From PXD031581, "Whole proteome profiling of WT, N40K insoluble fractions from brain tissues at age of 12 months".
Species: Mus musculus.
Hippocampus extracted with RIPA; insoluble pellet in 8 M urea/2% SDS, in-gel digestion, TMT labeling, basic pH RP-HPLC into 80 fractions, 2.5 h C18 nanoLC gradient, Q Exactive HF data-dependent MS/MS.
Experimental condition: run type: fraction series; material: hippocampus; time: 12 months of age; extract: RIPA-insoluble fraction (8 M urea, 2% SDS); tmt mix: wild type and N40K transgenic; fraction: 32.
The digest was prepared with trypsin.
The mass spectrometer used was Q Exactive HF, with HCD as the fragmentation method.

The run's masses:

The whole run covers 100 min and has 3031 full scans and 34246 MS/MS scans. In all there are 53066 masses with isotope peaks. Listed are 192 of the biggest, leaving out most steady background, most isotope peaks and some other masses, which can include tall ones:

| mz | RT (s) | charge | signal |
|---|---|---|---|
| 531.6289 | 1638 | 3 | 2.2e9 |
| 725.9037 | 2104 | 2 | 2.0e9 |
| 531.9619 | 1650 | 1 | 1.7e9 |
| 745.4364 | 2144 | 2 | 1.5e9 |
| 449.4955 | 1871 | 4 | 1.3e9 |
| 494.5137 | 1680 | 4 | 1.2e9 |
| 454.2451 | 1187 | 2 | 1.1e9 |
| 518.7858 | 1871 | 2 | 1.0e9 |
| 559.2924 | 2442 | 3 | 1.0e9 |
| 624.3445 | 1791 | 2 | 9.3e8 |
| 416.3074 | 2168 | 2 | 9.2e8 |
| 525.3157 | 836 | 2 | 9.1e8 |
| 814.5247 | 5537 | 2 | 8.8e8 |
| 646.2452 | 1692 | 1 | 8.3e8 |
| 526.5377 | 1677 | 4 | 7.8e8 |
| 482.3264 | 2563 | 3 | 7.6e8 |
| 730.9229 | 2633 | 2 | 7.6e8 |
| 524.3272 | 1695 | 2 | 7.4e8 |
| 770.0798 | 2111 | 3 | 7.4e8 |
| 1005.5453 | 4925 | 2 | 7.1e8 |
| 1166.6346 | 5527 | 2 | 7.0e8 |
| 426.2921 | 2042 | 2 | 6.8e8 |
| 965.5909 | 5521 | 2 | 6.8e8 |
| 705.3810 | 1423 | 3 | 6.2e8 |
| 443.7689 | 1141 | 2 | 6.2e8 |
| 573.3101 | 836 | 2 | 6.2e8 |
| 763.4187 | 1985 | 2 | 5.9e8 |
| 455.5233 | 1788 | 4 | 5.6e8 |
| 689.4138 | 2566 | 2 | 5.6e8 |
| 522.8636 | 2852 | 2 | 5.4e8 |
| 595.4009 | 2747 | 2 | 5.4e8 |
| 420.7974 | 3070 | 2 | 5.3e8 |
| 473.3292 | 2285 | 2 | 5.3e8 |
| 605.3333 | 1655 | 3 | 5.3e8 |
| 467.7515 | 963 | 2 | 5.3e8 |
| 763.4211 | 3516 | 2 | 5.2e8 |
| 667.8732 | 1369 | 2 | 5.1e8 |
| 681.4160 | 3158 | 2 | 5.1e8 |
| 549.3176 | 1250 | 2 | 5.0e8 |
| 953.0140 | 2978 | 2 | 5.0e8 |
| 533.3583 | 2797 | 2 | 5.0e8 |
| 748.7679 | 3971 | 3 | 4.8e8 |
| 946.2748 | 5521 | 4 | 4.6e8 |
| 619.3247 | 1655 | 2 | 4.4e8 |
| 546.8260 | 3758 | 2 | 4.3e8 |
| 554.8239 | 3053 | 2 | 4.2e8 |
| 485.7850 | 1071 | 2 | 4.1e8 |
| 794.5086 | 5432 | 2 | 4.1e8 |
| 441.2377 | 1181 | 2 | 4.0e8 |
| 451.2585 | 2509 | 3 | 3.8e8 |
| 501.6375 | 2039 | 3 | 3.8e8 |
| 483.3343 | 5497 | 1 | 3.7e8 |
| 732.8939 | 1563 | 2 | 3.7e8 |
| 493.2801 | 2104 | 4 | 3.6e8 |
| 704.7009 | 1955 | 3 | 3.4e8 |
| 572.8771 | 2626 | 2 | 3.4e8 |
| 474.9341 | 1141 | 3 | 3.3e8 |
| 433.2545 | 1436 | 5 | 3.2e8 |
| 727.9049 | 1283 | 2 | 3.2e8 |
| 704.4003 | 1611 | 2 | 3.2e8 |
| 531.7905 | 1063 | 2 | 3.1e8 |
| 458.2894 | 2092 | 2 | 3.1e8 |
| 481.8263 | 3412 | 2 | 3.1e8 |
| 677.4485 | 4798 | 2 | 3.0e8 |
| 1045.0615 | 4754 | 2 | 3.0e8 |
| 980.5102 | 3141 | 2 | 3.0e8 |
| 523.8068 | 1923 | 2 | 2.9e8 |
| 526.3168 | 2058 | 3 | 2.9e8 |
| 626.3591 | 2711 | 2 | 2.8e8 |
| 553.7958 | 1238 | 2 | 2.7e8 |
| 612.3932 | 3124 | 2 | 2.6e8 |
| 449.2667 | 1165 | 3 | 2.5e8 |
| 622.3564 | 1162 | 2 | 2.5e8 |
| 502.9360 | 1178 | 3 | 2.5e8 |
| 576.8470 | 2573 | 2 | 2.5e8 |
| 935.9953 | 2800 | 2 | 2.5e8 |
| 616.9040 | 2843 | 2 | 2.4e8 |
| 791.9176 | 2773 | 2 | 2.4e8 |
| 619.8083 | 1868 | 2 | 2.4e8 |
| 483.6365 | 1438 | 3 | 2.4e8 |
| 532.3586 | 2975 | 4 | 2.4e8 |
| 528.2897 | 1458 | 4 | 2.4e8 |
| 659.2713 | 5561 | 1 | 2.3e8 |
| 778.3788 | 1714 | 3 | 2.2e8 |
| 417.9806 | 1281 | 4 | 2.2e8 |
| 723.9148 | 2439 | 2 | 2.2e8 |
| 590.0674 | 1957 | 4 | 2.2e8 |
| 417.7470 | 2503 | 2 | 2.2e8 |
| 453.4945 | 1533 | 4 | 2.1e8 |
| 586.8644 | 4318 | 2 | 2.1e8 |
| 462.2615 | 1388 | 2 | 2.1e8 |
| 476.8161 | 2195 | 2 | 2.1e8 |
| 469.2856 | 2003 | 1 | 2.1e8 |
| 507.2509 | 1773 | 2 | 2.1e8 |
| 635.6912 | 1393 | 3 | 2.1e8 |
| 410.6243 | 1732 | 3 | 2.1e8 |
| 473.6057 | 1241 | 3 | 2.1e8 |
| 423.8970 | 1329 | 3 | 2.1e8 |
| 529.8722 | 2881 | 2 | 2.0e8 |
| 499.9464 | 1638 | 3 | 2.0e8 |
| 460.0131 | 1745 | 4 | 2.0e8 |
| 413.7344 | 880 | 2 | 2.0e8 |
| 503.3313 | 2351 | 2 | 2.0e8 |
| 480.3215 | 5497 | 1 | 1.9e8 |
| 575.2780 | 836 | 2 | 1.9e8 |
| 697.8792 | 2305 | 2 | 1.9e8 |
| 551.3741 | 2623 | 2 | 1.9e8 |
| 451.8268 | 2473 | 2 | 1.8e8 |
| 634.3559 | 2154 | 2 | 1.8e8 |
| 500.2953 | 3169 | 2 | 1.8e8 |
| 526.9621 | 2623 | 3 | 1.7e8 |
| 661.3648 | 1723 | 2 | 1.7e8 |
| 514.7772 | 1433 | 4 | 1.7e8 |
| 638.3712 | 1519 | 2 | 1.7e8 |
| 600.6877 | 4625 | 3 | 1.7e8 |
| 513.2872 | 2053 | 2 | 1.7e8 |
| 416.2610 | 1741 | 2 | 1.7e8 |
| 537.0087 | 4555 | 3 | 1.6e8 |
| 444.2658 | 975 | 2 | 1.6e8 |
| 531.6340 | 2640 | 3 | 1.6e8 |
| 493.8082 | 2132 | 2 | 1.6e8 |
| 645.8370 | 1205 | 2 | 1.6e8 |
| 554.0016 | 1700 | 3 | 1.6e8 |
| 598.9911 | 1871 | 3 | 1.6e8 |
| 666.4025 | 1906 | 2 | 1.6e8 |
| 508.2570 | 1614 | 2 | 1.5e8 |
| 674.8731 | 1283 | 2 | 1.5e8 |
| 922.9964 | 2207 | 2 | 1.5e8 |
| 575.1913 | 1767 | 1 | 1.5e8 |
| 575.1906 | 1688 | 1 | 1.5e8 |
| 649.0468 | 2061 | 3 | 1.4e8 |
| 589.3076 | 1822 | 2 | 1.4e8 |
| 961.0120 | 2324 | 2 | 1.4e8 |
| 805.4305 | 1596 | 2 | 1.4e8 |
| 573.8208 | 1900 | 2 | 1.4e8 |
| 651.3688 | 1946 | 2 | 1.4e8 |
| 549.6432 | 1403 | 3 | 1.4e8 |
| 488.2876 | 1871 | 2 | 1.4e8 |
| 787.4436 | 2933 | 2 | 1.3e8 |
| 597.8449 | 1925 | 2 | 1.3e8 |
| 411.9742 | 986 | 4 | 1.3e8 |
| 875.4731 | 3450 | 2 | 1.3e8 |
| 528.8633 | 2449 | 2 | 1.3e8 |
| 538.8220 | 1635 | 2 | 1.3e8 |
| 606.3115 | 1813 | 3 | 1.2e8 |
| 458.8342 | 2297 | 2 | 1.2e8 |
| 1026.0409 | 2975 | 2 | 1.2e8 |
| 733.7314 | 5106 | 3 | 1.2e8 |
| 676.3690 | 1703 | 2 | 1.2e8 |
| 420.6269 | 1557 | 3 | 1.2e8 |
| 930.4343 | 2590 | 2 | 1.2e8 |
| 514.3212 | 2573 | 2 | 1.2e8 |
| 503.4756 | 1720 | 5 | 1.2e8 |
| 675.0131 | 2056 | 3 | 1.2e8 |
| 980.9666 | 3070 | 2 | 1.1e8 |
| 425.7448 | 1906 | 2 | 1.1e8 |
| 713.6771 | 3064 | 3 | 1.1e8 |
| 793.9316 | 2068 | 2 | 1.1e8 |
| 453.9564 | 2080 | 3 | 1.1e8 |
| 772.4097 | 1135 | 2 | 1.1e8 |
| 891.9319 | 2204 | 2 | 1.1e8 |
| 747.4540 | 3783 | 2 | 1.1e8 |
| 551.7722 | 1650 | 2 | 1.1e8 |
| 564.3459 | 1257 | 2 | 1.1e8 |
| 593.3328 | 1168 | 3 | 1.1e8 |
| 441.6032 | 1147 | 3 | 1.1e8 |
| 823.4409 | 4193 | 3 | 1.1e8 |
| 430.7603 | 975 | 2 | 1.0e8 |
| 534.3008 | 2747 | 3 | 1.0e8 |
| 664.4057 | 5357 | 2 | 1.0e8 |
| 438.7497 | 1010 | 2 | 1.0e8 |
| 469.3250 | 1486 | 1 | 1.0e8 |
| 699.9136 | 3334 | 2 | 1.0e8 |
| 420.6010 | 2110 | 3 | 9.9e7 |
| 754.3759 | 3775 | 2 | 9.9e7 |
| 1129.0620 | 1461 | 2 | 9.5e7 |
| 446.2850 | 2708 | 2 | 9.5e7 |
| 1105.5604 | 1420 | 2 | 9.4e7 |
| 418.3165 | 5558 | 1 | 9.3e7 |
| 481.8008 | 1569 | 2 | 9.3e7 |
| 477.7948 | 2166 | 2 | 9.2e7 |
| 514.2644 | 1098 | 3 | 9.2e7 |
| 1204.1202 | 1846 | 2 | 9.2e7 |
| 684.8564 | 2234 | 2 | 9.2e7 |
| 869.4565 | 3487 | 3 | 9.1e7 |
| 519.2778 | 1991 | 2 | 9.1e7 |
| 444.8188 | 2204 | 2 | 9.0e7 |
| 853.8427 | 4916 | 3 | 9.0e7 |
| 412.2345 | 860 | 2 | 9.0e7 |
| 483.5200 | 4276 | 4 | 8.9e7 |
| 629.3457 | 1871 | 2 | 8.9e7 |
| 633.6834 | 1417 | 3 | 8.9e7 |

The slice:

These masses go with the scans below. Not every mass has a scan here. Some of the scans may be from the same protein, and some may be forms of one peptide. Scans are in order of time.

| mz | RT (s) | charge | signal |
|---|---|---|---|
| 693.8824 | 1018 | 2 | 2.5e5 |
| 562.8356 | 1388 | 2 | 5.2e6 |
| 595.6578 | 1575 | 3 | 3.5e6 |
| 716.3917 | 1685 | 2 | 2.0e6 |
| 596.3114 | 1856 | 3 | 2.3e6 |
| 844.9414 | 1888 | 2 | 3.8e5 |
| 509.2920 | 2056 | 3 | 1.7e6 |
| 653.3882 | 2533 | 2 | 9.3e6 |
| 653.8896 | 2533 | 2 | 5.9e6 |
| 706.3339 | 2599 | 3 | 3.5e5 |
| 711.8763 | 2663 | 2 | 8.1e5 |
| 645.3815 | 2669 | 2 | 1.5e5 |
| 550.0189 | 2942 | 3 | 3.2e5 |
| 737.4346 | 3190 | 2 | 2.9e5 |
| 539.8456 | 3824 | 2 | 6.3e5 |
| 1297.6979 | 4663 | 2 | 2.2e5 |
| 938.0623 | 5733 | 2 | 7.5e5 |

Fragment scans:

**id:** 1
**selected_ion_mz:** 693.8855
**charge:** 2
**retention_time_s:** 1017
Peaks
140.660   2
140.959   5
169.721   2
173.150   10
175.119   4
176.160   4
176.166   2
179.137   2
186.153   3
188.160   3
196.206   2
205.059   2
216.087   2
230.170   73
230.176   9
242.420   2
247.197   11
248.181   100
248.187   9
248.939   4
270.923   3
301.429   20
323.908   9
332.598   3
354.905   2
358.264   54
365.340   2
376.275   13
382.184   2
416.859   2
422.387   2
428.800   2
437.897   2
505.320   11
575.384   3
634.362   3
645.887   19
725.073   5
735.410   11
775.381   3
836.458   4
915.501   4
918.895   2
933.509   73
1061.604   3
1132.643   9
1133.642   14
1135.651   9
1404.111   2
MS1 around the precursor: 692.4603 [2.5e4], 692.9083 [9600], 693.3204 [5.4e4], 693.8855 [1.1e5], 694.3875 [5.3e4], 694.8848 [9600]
Call: not identified

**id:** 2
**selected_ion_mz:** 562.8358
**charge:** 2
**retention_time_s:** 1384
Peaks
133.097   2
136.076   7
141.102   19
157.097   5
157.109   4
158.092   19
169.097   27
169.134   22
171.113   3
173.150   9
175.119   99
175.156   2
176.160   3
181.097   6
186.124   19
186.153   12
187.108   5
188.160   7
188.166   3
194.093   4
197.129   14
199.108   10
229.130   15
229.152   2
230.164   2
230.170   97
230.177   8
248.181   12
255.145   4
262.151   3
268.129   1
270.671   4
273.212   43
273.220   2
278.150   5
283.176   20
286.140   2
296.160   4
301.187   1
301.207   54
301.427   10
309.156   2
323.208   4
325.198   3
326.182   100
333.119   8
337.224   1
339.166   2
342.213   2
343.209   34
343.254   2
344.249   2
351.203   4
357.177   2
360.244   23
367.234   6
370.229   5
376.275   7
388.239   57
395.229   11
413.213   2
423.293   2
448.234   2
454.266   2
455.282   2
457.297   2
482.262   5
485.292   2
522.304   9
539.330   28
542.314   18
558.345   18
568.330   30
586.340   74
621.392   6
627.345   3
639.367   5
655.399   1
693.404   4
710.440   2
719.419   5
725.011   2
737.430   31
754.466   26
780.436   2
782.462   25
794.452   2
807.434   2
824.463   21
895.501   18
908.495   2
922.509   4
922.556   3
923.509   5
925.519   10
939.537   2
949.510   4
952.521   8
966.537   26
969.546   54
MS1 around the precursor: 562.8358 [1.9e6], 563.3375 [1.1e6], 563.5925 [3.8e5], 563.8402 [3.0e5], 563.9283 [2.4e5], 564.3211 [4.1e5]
Call: [TMT6plex]-ASPTPVPAR (99%)
Source protein: Ciliary rootlet coiled-coil protein 2 (Crocc2, F6XLV1)
Ions assigned: 326.182 y3-NH3+, 175.119 y1+, 230.170 whole tag, 586.340 b4+, 388.239 b2+, 301.207 b1+, 273.212 a1+, 343.209 y3+, 737.430 y7+, 568.330 b4-H2O+, 539.330 y5+, 169.097 PA internal, 754.466 a6+, 782.462 b6+, 360.244 a2+, 169.134 PV-CO internal, 824.463 y8+, 141.102 PA-CO internal, 158.092 y1-NH3+, 558.345 a4+, 229.130 y2-NH3+, 197.129 PV internal, 395.229 PTPV internal, 199.108 PT internal, 522.304 y5-NH3+, 181.097 PT-H2O internal, 719.419 y7-H2O+, 278.150 PTP-H2O internal, 370.229 b2-H2O+, 296.160 PTP internal, 157.109 y1-H2O+, 171.113 PT-CO internal, 325.198 y3-H2O+, 286.140 SPT internal, 807.434 y8-NH3+, 457.297 a3+, 485.292 b3+, 268.129 SPT-H2O internal

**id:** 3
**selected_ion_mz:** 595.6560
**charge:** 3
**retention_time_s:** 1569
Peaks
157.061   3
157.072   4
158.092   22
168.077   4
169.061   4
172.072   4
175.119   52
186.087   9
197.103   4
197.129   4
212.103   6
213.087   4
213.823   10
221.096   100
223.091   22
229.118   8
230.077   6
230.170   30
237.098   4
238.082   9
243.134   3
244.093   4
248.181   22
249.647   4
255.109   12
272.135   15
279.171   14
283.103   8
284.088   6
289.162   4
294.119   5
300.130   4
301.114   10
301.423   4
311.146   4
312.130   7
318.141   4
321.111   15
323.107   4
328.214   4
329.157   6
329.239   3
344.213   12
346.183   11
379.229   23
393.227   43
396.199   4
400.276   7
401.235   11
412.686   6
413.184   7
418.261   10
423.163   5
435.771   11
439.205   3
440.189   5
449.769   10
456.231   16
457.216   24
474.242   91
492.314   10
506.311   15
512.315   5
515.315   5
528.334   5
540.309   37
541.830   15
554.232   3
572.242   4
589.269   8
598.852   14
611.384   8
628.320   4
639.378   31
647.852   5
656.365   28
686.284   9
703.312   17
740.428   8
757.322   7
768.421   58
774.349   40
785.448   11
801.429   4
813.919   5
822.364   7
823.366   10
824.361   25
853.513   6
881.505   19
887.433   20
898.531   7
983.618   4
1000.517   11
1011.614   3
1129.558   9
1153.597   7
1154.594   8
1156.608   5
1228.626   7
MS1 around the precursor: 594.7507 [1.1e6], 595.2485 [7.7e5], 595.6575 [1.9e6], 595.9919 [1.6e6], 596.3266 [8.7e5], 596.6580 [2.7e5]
Call: [TMT6plex]-NGRVEIIANDQGNR (99%)
Source protein: Endoplasmic reticulum chaperone BiP (Hspa5, P20029)
Ions assigned: 474.242 y4+, 768.421 b5-NH3+, 175.119 y1+, 393.227 b5++, 774.349 y7+, 540.309 b3-NH3+, 639.378 b4-NH3+, 230.170 whole tag, 656.365 b10++, 457.216 y4-NH3+, 158.092 y1-NH3+, 887.433 y8+, 881.505 b6-NH3+, 703.312 y6+, 456.231 y4-H2O+, 506.311 b7++, 541.830 b8++, 272.135 y2-NH3+, 279.171 b3++, 598.852 b9++, 344.213 b1+, 401.235 b2+, 346.183 y3+, 785.448 b5+, 1000.517 y9+, 449.769 b6++, 301.114 AND internal, 686.284 y6-NH3+, 1129.558 y10+, 186.087 AN internal, 589.269 y5+, 229.118 VE internal, 757.322 y7-NH3+, 1228.626 y11+, 898.531 b6+, 230.077 ND internal, 329.157 y3-NH3+, 647.852 b10-NH3++, 244.093 DQ internal, 172.072 GN internal, 289.162 y2+, 983.618 a7+, 300.130 QGN internal, 572.242 y5-NH3+, 243.134 EI internal, 1011.614 b7+

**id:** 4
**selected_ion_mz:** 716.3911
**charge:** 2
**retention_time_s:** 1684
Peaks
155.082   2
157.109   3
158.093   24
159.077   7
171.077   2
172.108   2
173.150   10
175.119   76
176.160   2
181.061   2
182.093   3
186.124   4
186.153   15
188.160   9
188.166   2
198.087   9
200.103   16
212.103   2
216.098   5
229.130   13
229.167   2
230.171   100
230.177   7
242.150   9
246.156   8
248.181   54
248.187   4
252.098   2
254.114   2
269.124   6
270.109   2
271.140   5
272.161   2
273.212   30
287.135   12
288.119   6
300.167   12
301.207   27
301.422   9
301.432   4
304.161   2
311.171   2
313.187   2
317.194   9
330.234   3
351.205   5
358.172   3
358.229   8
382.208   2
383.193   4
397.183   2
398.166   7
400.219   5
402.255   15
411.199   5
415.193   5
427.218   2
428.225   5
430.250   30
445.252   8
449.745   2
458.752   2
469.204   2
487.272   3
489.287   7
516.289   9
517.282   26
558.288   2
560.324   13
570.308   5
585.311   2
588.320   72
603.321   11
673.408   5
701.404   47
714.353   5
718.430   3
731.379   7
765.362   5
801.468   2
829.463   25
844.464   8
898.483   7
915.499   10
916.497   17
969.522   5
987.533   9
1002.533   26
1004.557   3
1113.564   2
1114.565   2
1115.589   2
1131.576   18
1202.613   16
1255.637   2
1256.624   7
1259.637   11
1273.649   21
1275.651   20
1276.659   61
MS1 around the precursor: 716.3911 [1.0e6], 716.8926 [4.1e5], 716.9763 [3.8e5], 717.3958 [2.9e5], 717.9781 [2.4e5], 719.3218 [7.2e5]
Call: [TMT6plex]-AESALQSAQAAR (99%)
Source protein: Ciliary rootlet coiled-coil protein 2 (Crocc2, F6XLV1)
Ions assigned: 230.171 whole tag, 175.119 y1+, 588.320 b4+, 701.404 b5+, 430.250 b2+, 273.212 a1+, 301.207 b1+, 517.282 b3+, 1002.533 y10+, 829.463 b6+, 158.093 y1-NH3+, 1131.576 y11+, 916.497 b7+, 200.103 AQ internal, 402.255 a2+, 229.130 y2-NH3+, 560.324 a4+, 300.167 y3-NH3+, 287.135 QSA internal, 603.321 y6+, 915.499 y9+, 198.087 QS-H2O internal, 317.194 y3+, 987.533 b8+, 242.150 LQ internal, 516.289 y5+, 246.156 y2+, 844.464 y8+, 445.252 y4+, 731.379 y7+, 159.077 SA internal, 898.483 b7-H2O+, 489.287 a3+, 288.119 ESA internal, 269.124 QSA-H2O internal, 673.408 a5+, 969.522 b8-H2O+, 570.308 b4-H2O+, 271.140 AQA internal, 714.353 y7-NH3+, 216.098 QS internal, 400.219 SALQ internal, 428.225 y4-NH3+, 415.193 QSAQ internal, 358.172 SAQA internal, 157.109 y1-H2O+, 801.468 a6+, 1115.589 b9+, 1114.565 y11-H2O+ isotope, 272.161 SAL internal, 172.108 AQ-CO internal, 449.745 y9-NH3++, 313.187 ALQ internal, 585.311 y6-H2O+, 270.109 ESA-H2O internal, 1113.564 y11-H2O+

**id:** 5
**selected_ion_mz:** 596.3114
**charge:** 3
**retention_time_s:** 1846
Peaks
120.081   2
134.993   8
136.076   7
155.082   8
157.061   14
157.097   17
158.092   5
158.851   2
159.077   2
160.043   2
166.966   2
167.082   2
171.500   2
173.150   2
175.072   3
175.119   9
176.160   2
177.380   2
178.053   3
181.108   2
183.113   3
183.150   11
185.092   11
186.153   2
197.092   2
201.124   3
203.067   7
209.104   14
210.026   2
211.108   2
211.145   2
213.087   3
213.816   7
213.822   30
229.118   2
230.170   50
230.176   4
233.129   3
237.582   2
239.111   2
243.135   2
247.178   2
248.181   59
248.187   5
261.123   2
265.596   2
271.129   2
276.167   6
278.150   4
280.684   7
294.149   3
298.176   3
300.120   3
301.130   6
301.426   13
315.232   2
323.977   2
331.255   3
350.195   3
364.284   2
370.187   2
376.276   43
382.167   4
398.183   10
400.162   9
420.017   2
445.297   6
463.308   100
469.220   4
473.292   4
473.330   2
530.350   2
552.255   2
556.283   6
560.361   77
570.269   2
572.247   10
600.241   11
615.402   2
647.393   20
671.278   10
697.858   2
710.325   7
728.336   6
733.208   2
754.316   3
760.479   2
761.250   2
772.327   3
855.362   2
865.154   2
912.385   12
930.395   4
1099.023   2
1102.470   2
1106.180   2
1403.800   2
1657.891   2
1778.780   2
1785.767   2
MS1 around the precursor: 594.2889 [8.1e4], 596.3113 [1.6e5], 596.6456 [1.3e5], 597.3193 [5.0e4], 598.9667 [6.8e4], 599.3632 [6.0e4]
Call: SDPYHATTGPLSPSK[TMT6plex] (99%)
Source protein: Gap junction alpha-1 protein (Gja1, P23242)
Ions assigned: 463.308 y2+, 560.361 y3+, 230.170 whole tag, 376.276 y1+, 647.393 y4+, 157.097 SP-CO internal, 209.104 HA internal, 912.385 b9-H2O+, 183.150 PL-CO internal, 185.092 SP internal, 600.241 b5+, 671.278 b6+, 398.183 PYH internal, 572.247 a5+, 155.082 GP internal, 280.684 y3++, 136.076 Imm-Y, 203.067 b2+, 301.130 YH internal, 445.297 y2-H2O+, 930.395 b9+, 469.220 PYHA internal, 201.124 LS internal, 300.120 b3+, 175.072 a2+, 183.113 LS-H2O internal, 298.176 PLS internal, 233.129 PY-CO internal, 772.327 b7+, 754.316 b7-H2O+, 213.087 DP internal, 855.362 b8-H2O+, 570.269 PYHAT internal, 760.479 y5+, 167.082 SP-H2O internal, 261.123 PY internal, 181.108 HA-CO internal, 159.077 TG internal, 211.145 PL internal

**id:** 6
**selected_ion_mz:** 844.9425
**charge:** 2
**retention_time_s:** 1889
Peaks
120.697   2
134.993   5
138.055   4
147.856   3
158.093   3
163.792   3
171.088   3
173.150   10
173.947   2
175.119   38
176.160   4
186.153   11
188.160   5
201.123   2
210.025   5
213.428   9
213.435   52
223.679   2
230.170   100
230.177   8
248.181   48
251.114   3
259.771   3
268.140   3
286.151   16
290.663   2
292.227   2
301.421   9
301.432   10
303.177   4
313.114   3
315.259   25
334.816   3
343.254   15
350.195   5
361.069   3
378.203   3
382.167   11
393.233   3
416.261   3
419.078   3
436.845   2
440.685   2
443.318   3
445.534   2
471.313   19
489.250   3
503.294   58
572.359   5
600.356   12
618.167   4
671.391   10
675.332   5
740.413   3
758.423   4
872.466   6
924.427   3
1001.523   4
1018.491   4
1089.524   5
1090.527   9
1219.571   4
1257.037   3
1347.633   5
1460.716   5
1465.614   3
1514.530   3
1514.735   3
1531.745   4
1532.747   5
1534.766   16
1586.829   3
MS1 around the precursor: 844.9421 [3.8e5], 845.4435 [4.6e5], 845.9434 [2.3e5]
Call: [TMT6plex]-LQEASNQADSLQR (99%)
Source protein: Ciliary rootlet coiled-coil protein 2 (Crocc2, F6XLV1)
Ions assigned: 230.170 whole tag, 503.294 y4+, 175.119 y1+, 315.259 a1+, 471.313 b2+, 286.151 y2-NH3+, 343.254 b1+, 600.356 b3+, 671.391 b4+, 872.466 b6+, 1089.524 y10+, 572.359 a3+, 758.423 b5+, 1018.491 y9+, 303.177 y2+, 443.318 a2+, 740.413 b5-H2O+, 416.261 y3+, 158.093 y1-NH3+

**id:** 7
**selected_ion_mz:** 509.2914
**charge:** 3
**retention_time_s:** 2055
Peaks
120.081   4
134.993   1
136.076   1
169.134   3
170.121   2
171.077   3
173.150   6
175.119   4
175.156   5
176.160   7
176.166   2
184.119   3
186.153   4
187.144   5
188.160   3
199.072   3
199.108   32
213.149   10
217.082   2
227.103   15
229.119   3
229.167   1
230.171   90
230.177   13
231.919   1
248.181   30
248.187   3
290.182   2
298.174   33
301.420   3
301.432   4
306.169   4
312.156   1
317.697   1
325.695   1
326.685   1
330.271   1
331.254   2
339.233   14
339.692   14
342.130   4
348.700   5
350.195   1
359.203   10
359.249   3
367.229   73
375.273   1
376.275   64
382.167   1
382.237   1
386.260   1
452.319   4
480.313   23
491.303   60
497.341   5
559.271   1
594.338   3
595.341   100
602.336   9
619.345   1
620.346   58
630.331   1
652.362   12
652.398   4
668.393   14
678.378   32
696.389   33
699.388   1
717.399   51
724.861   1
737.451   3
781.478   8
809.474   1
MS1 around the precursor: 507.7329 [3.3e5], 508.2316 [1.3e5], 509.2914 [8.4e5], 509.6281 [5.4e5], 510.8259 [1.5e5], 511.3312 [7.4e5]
Call: [TMT6plex]-HLDTIPEDK[TMT6plex] (99%)
Source protein: Cyclin-dependent kinase 14 (Cdk14, O35495)
Ions assigned: 595.341 b3+, 230.171 whole tag, 367.229 b1+, 376.275 y1+, 491.303 y2+, 620.346 y3+, 717.399 y4+, 696.389 b4+, 298.174 b3++, 199.108 PE-CO internal, 678.378 b4-H2O+, 480.313 b2+, 227.103 PE internal, 668.393 a4+, 339.692 b4-H2O++, 339.233 a1+, 359.203 y4++, 602.336 y3-H2O+, 781.478 a5+, 348.700 b4++, 342.130 PED internal, 452.319 a2+, 199.072 DT-H2O internal, 184.119 b1++, 359.249 y1-NH3+, 229.119 LD internal, 217.082 DT internal, 809.474 b5+, 350.195 y4-H2O++, 699.388 y4-H2O+

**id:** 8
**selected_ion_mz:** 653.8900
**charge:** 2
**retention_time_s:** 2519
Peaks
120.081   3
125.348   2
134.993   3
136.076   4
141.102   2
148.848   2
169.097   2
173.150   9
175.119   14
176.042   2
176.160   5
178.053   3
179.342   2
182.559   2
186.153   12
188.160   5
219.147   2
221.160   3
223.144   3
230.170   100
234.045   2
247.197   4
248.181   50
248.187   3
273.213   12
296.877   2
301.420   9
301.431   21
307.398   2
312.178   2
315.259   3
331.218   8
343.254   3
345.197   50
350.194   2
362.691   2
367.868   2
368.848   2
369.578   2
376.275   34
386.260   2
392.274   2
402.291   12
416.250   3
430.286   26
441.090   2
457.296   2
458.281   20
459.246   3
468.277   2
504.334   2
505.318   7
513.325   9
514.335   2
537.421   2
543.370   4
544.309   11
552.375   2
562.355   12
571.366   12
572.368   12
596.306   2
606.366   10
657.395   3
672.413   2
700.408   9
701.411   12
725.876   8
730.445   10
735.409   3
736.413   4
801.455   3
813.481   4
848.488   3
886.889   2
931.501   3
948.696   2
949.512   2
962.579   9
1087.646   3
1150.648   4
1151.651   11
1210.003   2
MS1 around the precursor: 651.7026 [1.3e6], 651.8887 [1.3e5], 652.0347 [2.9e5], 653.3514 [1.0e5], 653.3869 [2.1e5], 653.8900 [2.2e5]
Call: [TMT6plex]-DILETEK[TMT6plex] with an M+1 precursor (99%)
Source protein: Ciliary rootlet coiled-coil protein 2 (Crocc2, F6XLV1) (or a close relative)
Ions assigned: 230.170 whole tag, 345.197 b1+, 376.275 y1+, 430.286 a2+, 458.281 b2+, 572.368 b3+ isotope, 701.411 b4+ isotope, 571.366 b3+, 606.366 y3+, 700.408 b4+, 505.318 y2+, 736.413 y4+ isotope, 543.370 a3+, 735.409 y4+, 801.455 b5+, 848.488 y5+, 672.413 a4+

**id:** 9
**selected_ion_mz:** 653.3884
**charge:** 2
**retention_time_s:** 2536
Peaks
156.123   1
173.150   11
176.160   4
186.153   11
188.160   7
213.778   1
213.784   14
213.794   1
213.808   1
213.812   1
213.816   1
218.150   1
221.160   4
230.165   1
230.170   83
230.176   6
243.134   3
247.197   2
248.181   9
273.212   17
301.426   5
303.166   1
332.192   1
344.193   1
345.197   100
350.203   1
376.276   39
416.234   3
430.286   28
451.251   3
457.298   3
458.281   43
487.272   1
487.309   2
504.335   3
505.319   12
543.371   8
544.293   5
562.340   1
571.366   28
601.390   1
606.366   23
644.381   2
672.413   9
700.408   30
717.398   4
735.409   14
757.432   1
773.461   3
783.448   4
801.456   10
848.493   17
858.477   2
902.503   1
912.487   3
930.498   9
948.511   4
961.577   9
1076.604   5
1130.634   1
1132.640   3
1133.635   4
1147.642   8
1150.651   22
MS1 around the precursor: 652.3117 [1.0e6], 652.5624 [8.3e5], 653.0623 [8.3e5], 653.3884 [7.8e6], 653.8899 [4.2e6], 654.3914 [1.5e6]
Call: [TMT6plex]-DILETEK[TMT6plex] (99%)
Source protein: Ciliary rootlet coiled-coil protein 2 (Crocc2, F6XLV1) (or a close relative)
Ions assigned: 345.197 b1+, 230.170 whole tag, 458.281 b2+, 376.276 y1+, 700.408 b4+, 571.366 b3+, 430.286 a2+, 606.366 y3+, 848.493 y5+, 735.409 y4+, 505.319 y2+, 801.456 b5+, 961.577 y6+, 672.413 a4+, 930.498 b6+, 543.371 a3+, 783.448 b5-H2O+, 717.398 y4-H2O+, 243.134 LE internal, 416.234 y5-NH3++, 912.487 b6-H2O+, 773.461 a5+, 487.309 y2-H2O+, 644.381 parent-H2O++, 902.503 a6+

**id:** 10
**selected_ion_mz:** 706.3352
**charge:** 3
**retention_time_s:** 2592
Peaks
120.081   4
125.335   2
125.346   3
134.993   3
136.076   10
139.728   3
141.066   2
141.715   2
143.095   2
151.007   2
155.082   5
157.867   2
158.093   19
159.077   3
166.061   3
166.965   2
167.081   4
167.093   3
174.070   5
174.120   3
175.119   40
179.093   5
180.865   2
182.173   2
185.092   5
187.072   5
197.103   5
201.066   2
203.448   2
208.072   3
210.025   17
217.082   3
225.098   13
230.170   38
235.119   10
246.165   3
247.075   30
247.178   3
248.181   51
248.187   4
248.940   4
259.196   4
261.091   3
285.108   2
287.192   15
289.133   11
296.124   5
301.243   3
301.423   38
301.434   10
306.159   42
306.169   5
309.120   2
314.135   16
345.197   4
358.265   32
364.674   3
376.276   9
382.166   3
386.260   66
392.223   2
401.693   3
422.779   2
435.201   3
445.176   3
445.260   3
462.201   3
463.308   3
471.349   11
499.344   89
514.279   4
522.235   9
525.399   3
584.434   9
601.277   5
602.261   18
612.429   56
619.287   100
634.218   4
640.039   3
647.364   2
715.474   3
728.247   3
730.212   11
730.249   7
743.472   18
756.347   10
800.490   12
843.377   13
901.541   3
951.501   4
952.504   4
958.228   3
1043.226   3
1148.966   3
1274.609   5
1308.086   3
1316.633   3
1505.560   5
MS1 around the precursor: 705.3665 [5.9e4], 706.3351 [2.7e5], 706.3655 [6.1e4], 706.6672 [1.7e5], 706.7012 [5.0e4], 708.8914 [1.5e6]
Call: [TMT6plex]-GVIIMGEDDDSHPSEMR (99%)
Source protein: PITH domain-containing protein 1 (Pithd1, Q8BWR2)
Ions assigned: 619.287 y5+, 499.344 b3+, 386.260 b2+, 612.429 b4+, 306.159 y2+, 175.119 y1+, 230.170 whole tag, 358.265 a2+, 158.093 y1-NH3+, 602.261 y5-NH3+, 743.472 b5+, 314.135 PSE internal, 287.192 b1+, 225.098 SH internal, 843.377 y7+, 800.490 b6+, 289.133 y2-NH3+, 471.349 a3+, 235.119 HP internal, 756.347 y6+, 584.434 a4+, 522.235 y4+, 187.072 GE internal, 1274.609 b10+, 296.124 PSE-H2O internal, 197.103 SH-CO internal, 185.092 PS internal, 1505.560 y13+, 601.277 y5-H2O+, 259.196 a1+, 167.081 PS-H2O internal, 435.201 y3+, 445.176 PSEM internal, 261.091 EM internal, 715.474 a5+, 159.077 GE-CO internal, 217.082 SE internal

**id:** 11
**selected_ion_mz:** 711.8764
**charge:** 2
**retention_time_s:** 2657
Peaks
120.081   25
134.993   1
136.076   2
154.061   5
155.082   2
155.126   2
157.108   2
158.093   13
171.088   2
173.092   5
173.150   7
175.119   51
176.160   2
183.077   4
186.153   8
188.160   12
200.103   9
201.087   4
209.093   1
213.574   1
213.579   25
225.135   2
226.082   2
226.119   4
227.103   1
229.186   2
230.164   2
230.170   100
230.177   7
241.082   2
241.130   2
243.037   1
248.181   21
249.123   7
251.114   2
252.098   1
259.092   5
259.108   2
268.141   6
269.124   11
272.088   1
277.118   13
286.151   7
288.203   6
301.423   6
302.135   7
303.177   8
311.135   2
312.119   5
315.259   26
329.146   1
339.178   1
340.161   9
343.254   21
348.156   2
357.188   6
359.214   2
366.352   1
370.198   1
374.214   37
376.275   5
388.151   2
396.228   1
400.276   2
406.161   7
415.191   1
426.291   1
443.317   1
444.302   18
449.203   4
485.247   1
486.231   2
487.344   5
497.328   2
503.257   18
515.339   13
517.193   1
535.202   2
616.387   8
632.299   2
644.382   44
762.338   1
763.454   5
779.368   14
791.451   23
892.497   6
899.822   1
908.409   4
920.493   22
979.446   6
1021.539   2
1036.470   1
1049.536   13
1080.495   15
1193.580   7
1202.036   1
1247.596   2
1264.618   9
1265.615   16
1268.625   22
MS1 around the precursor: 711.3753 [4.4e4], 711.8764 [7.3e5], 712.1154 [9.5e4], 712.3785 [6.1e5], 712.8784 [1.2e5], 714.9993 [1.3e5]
Call: [TMT6plex]-LTAEFEEAQR (99%)
Source protein: Ribosome-binding protein 1 (Rrbp1, Q99PL5)
Ions assigned: 230.170 whole tag, 175.119 y1+, 644.382 b4+, 374.214 y3+, 315.259 a1+, 120.081 Imm-F, 791.451 b5+, 920.493 b6+, 343.254 b1+, 444.302 b2+, 503.257 y4+, 1080.495 y9+, 779.368 y6+, 277.118 EF internal, 158.093 y1-NH3+, 515.339 b3+, 1049.536 b7+, 200.103 AQ internal, 303.177 y2+, 616.387 a4+, 406.161 EFE internal, 249.123 EF-CO internal, 302.135 TAE internal, 286.151 y2-NH3+, 357.188 y3-NH3+, 892.497 a6+, 979.446 y8+, 173.092 TA internal, 763.454 a5+, 487.344 a3+, 259.092 EE internal, 183.077 AE-H2O internal, 908.409 y7+, 201.087 AE internal, 449.203 TAEF internal, 632.299 y5+, 311.135 EAQ-H2O internal, 497.328 b3-H2O+, 388.151 EFE-H2O internal, 241.082 EE-H2O internal, 155.082 TA-H2O internal, 1021.539 a7+, 259.108 EF-H2O internal, 348.156 AEF internal, 157.108 y1-H2O+, 486.231 y4-NH3+, 535.202 EFEE internal, 762.338 y6-NH3+, 485.247 y4-H2O+, 329.146 EAQ internal, 426.291 b2-H2O+

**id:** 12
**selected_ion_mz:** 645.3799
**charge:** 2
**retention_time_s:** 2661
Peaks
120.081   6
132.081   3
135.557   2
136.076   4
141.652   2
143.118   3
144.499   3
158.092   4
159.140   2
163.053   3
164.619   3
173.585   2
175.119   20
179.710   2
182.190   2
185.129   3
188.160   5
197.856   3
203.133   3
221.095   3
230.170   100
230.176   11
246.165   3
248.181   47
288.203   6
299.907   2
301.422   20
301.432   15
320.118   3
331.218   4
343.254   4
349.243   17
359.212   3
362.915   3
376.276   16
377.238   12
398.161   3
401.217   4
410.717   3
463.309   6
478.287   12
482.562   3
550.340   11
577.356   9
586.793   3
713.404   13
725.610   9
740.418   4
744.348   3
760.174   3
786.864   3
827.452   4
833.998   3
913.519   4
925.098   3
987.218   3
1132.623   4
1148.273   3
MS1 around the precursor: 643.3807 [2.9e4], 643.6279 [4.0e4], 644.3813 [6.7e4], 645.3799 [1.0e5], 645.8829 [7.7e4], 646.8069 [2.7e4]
Call: [TMT6plex]-FTVYSSK[TMT6plex] (99%)
Source protein: Cyclin-dependent kinase 14 (Cdk14, O35495)
Ions assigned: 230.170 whole tag, 349.243 a1+, 376.276 y1+, 713.404 y4+, 377.238 b1+, 478.287 b2+, 550.340 y3+, 577.356 b3+, 120.081 Imm-F, 463.309 y2+, 913.519 y6+, 136.076 Imm-Y, 740.418 b4+, 827.452 b5+

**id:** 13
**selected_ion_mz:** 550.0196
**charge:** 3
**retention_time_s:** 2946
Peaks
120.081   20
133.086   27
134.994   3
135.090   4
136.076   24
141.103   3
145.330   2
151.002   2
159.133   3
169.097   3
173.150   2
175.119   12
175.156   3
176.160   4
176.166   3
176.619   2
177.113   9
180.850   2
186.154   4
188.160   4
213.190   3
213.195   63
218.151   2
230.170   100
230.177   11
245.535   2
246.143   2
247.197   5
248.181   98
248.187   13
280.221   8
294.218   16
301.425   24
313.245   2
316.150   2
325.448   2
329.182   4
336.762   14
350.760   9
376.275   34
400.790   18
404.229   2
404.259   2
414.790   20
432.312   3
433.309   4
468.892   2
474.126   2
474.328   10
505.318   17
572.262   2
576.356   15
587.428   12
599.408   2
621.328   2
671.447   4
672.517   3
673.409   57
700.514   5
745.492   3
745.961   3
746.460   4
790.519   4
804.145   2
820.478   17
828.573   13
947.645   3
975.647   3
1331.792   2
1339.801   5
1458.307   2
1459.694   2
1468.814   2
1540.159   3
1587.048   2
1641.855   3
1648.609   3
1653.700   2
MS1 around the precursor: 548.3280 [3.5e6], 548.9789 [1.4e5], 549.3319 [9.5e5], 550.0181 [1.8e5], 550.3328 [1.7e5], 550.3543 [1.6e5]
Call: [TMT6plex]-K[TMT6plex]LQFPAEK[TMT6plex] (99%)
Source protein: Deoxynucleotidyltransferase terminal-interacting protein 2 (Dnttip2, Q8R2M2)
Ions assigned: 230.170 whole tag, 673.409 y4+, 376.275 y1+, 120.081 Imm-F, 414.790 b3++, 505.318 y2+, 820.478 y5+, 294.218 b1++, 576.356 y3+, 828.573 b3+, 587.428 b1+, 350.760 b2++, 700.514 b2+, 947.645 a4+, 672.517 a2+, 975.647 b4+

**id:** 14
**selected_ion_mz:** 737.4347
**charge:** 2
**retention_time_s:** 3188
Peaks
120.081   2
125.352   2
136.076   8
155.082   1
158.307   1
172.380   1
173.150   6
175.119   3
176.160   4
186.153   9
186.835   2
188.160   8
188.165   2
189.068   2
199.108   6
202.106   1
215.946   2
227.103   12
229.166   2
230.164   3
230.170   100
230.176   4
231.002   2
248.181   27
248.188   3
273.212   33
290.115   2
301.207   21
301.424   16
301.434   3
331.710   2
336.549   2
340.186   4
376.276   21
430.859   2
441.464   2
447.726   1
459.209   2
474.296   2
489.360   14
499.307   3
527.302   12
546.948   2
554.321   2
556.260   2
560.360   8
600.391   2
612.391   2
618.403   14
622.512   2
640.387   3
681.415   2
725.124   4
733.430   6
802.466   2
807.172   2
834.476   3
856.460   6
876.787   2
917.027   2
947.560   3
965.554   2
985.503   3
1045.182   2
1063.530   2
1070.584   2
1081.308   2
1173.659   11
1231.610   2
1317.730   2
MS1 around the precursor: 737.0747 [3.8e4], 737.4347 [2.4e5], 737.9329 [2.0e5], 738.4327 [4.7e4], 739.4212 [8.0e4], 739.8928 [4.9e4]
Call: [TMT6plex]-APELTDELK[TMT6plex] (99%)
Source protein: Deoxynucleotidyltransferase terminal-interacting protein 2 (Dnttip2, Q8R2M2)
Ions assigned: 230.170 whole tag, 273.212 a1+, 301.207 b1+, 376.276 y1+, 618.403 y3+, 489.360 y2+, 527.302 b3+, 1173.659 y8+, 733.430 y4+, 856.460 b6+, 340.186 PEL internal, 947.560 y6+, 834.476 y5+, 499.307 a3+, 985.503 b7+, 640.387 b4+, 556.260 PELTD internal, 600.391 y3-H2O+, 459.209 ELTD internal, 612.391 a4+

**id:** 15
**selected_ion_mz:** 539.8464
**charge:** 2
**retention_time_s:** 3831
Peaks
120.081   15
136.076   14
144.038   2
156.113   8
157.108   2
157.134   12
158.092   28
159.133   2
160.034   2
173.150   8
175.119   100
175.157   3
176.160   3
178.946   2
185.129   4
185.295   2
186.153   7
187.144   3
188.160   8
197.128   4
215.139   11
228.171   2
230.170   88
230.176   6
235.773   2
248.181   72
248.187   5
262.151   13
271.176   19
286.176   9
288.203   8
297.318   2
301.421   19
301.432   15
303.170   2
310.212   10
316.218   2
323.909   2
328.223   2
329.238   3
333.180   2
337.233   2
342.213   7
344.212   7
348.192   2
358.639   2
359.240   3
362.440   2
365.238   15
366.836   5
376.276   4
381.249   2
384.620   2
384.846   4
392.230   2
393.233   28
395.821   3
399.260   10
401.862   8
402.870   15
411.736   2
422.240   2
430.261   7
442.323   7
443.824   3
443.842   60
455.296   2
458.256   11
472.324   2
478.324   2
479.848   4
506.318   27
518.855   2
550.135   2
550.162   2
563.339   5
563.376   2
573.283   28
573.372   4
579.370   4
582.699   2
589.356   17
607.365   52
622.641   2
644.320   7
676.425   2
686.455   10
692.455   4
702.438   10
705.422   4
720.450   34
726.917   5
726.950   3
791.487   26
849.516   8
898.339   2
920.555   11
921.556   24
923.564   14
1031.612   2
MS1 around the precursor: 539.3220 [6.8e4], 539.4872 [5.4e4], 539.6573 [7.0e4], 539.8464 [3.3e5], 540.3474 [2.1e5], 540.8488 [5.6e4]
Call: [TMT6plex]-YLTLAIR (99%)
Source protein: Repulsive guidance molecule B (Rgmb, Q7TQ33)
Ions assigned: 175.119 y1+, 230.170 whole tag, 607.365 b3+, 720.450 b4+, 158.092 y1-NH3+, 393.233 b1+, 506.318 b2+, 791.487 b5+, 271.176 y2-NH3+, 589.356 b3-H2O+, 365.238 a1+, 136.076 Imm-Y, 310.212 LTL-H2O internal, 702.438 b4-H2O+, 686.455 y6+, 399.260 LTLA internal, 286.176 TLA internal, 288.203 y2+, 342.213 y3-NH3+, 573.372 y5+, 692.455 a4+, 579.370 a3+, 359.240 y3+, 455.296 y4-NH3+, 328.223 LTL internal, 472.324 y4+, 478.324 a2+, 157.108 y1-H2O+

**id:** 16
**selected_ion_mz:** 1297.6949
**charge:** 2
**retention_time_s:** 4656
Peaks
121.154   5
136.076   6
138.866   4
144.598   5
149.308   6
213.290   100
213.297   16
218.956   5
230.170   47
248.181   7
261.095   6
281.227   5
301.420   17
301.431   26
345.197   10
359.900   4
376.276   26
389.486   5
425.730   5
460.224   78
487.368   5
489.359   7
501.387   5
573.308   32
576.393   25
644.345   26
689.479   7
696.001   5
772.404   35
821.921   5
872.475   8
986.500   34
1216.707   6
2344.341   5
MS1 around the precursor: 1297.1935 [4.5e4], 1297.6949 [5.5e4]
Call: [TMT6plex]-DDIAQVDYVEPSQNTISLK[TMT6plex] with an M+1 precursor (99%)
Source protein: Transcription elongation factor SPT5 (Supt5h, O55201)
Ions assigned: 460.224 b2+, 230.170 whole tag, 772.404 b5+, 986.500 b7+, 573.308 b3+, 376.276 y1+, 644.345 b4+, 576.393 y3+, 345.197 b1+, 689.479 y4+, 489.359 y2+, 136.076 Imm-Y, 1216.707 y9+

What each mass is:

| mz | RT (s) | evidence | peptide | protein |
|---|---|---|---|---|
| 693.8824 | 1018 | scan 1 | no label | - |
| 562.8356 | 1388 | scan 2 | [TMT6plex]-ASPTPVPAR | Crocc2 |
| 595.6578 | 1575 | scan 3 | [TMT6plex]-NGRVEIIANDQGNR | Hspa5 |
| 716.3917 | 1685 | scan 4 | [TMT6plex]-AESALQSAQAAR | Crocc2 |
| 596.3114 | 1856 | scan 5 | SDPYHATTGPLSPSK[TMT6plex] | Gja1 |
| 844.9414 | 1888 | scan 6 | [TMT6plex]-LQEASNQADSLQR | Crocc2 |
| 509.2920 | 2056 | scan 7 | [TMT6plex]-HLDTIPEDK[TMT6plex] | Cdk14 |
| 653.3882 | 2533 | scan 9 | [TMT6plex]-DILETEK[TMT6plex] | Crocc2 (or a close relative) |
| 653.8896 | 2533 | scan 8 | [TMT6plex]-DILETEK[TMT6plex] with an M+1 precursor | Crocc2 (or a close relative) |
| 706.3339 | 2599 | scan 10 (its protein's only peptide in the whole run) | [TMT6plex]-GVIIMGEDDDSHPSEMR | Pithd1 (rests on one peptide) |
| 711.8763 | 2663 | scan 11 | [TMT6plex]-LTAEFEEAQR | Rrbp1 |
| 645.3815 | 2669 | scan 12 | [TMT6plex]-FTVYSSK[TMT6plex] | Cdk14 |
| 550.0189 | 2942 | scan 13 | [TMT6plex]-K[TMT6plex]LQFPAEK[TMT6plex] | Dnttip2 |
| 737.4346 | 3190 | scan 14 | [TMT6plex]-APELTDELK[TMT6plex] | Dnttip2 |
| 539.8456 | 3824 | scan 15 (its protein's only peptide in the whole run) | [TMT6plex]-YLTLAIR | Rgmb (rests on one peptide) |
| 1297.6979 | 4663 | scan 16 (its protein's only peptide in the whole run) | [TMT6plex]-DDIAQVDYVEPSQNTISLK[TMT6plex] with an M+1 precursor | Supt5h (rests on one peptide) |
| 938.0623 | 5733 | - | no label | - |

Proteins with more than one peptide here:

- Scans 2, 4, 6, 8 and 9: 4 peptides of Ciliary rootlet coiled-coil protein 2 (Crocc2, F6XLV1). These scans cover residues 53-61, 602-608, 1281-1293 and 1457-1468 of its 1638 residues. 1 of the peptides could also come from a close relative.
- Scans 7 and 12: 2 peptides of Cyclin-dependent kinase 14 (Cdk14, O35495). These scans cover residues 61-69 and 371-377 of its 469 residues.
- Scans 13 and 14: 2 peptides of Deoxynucleotidyltransferase terminal-interacting protein 2 (Dnttip2, Q8R2M2). These scans cover residues 199-206 and 652-660 of its 758 residues.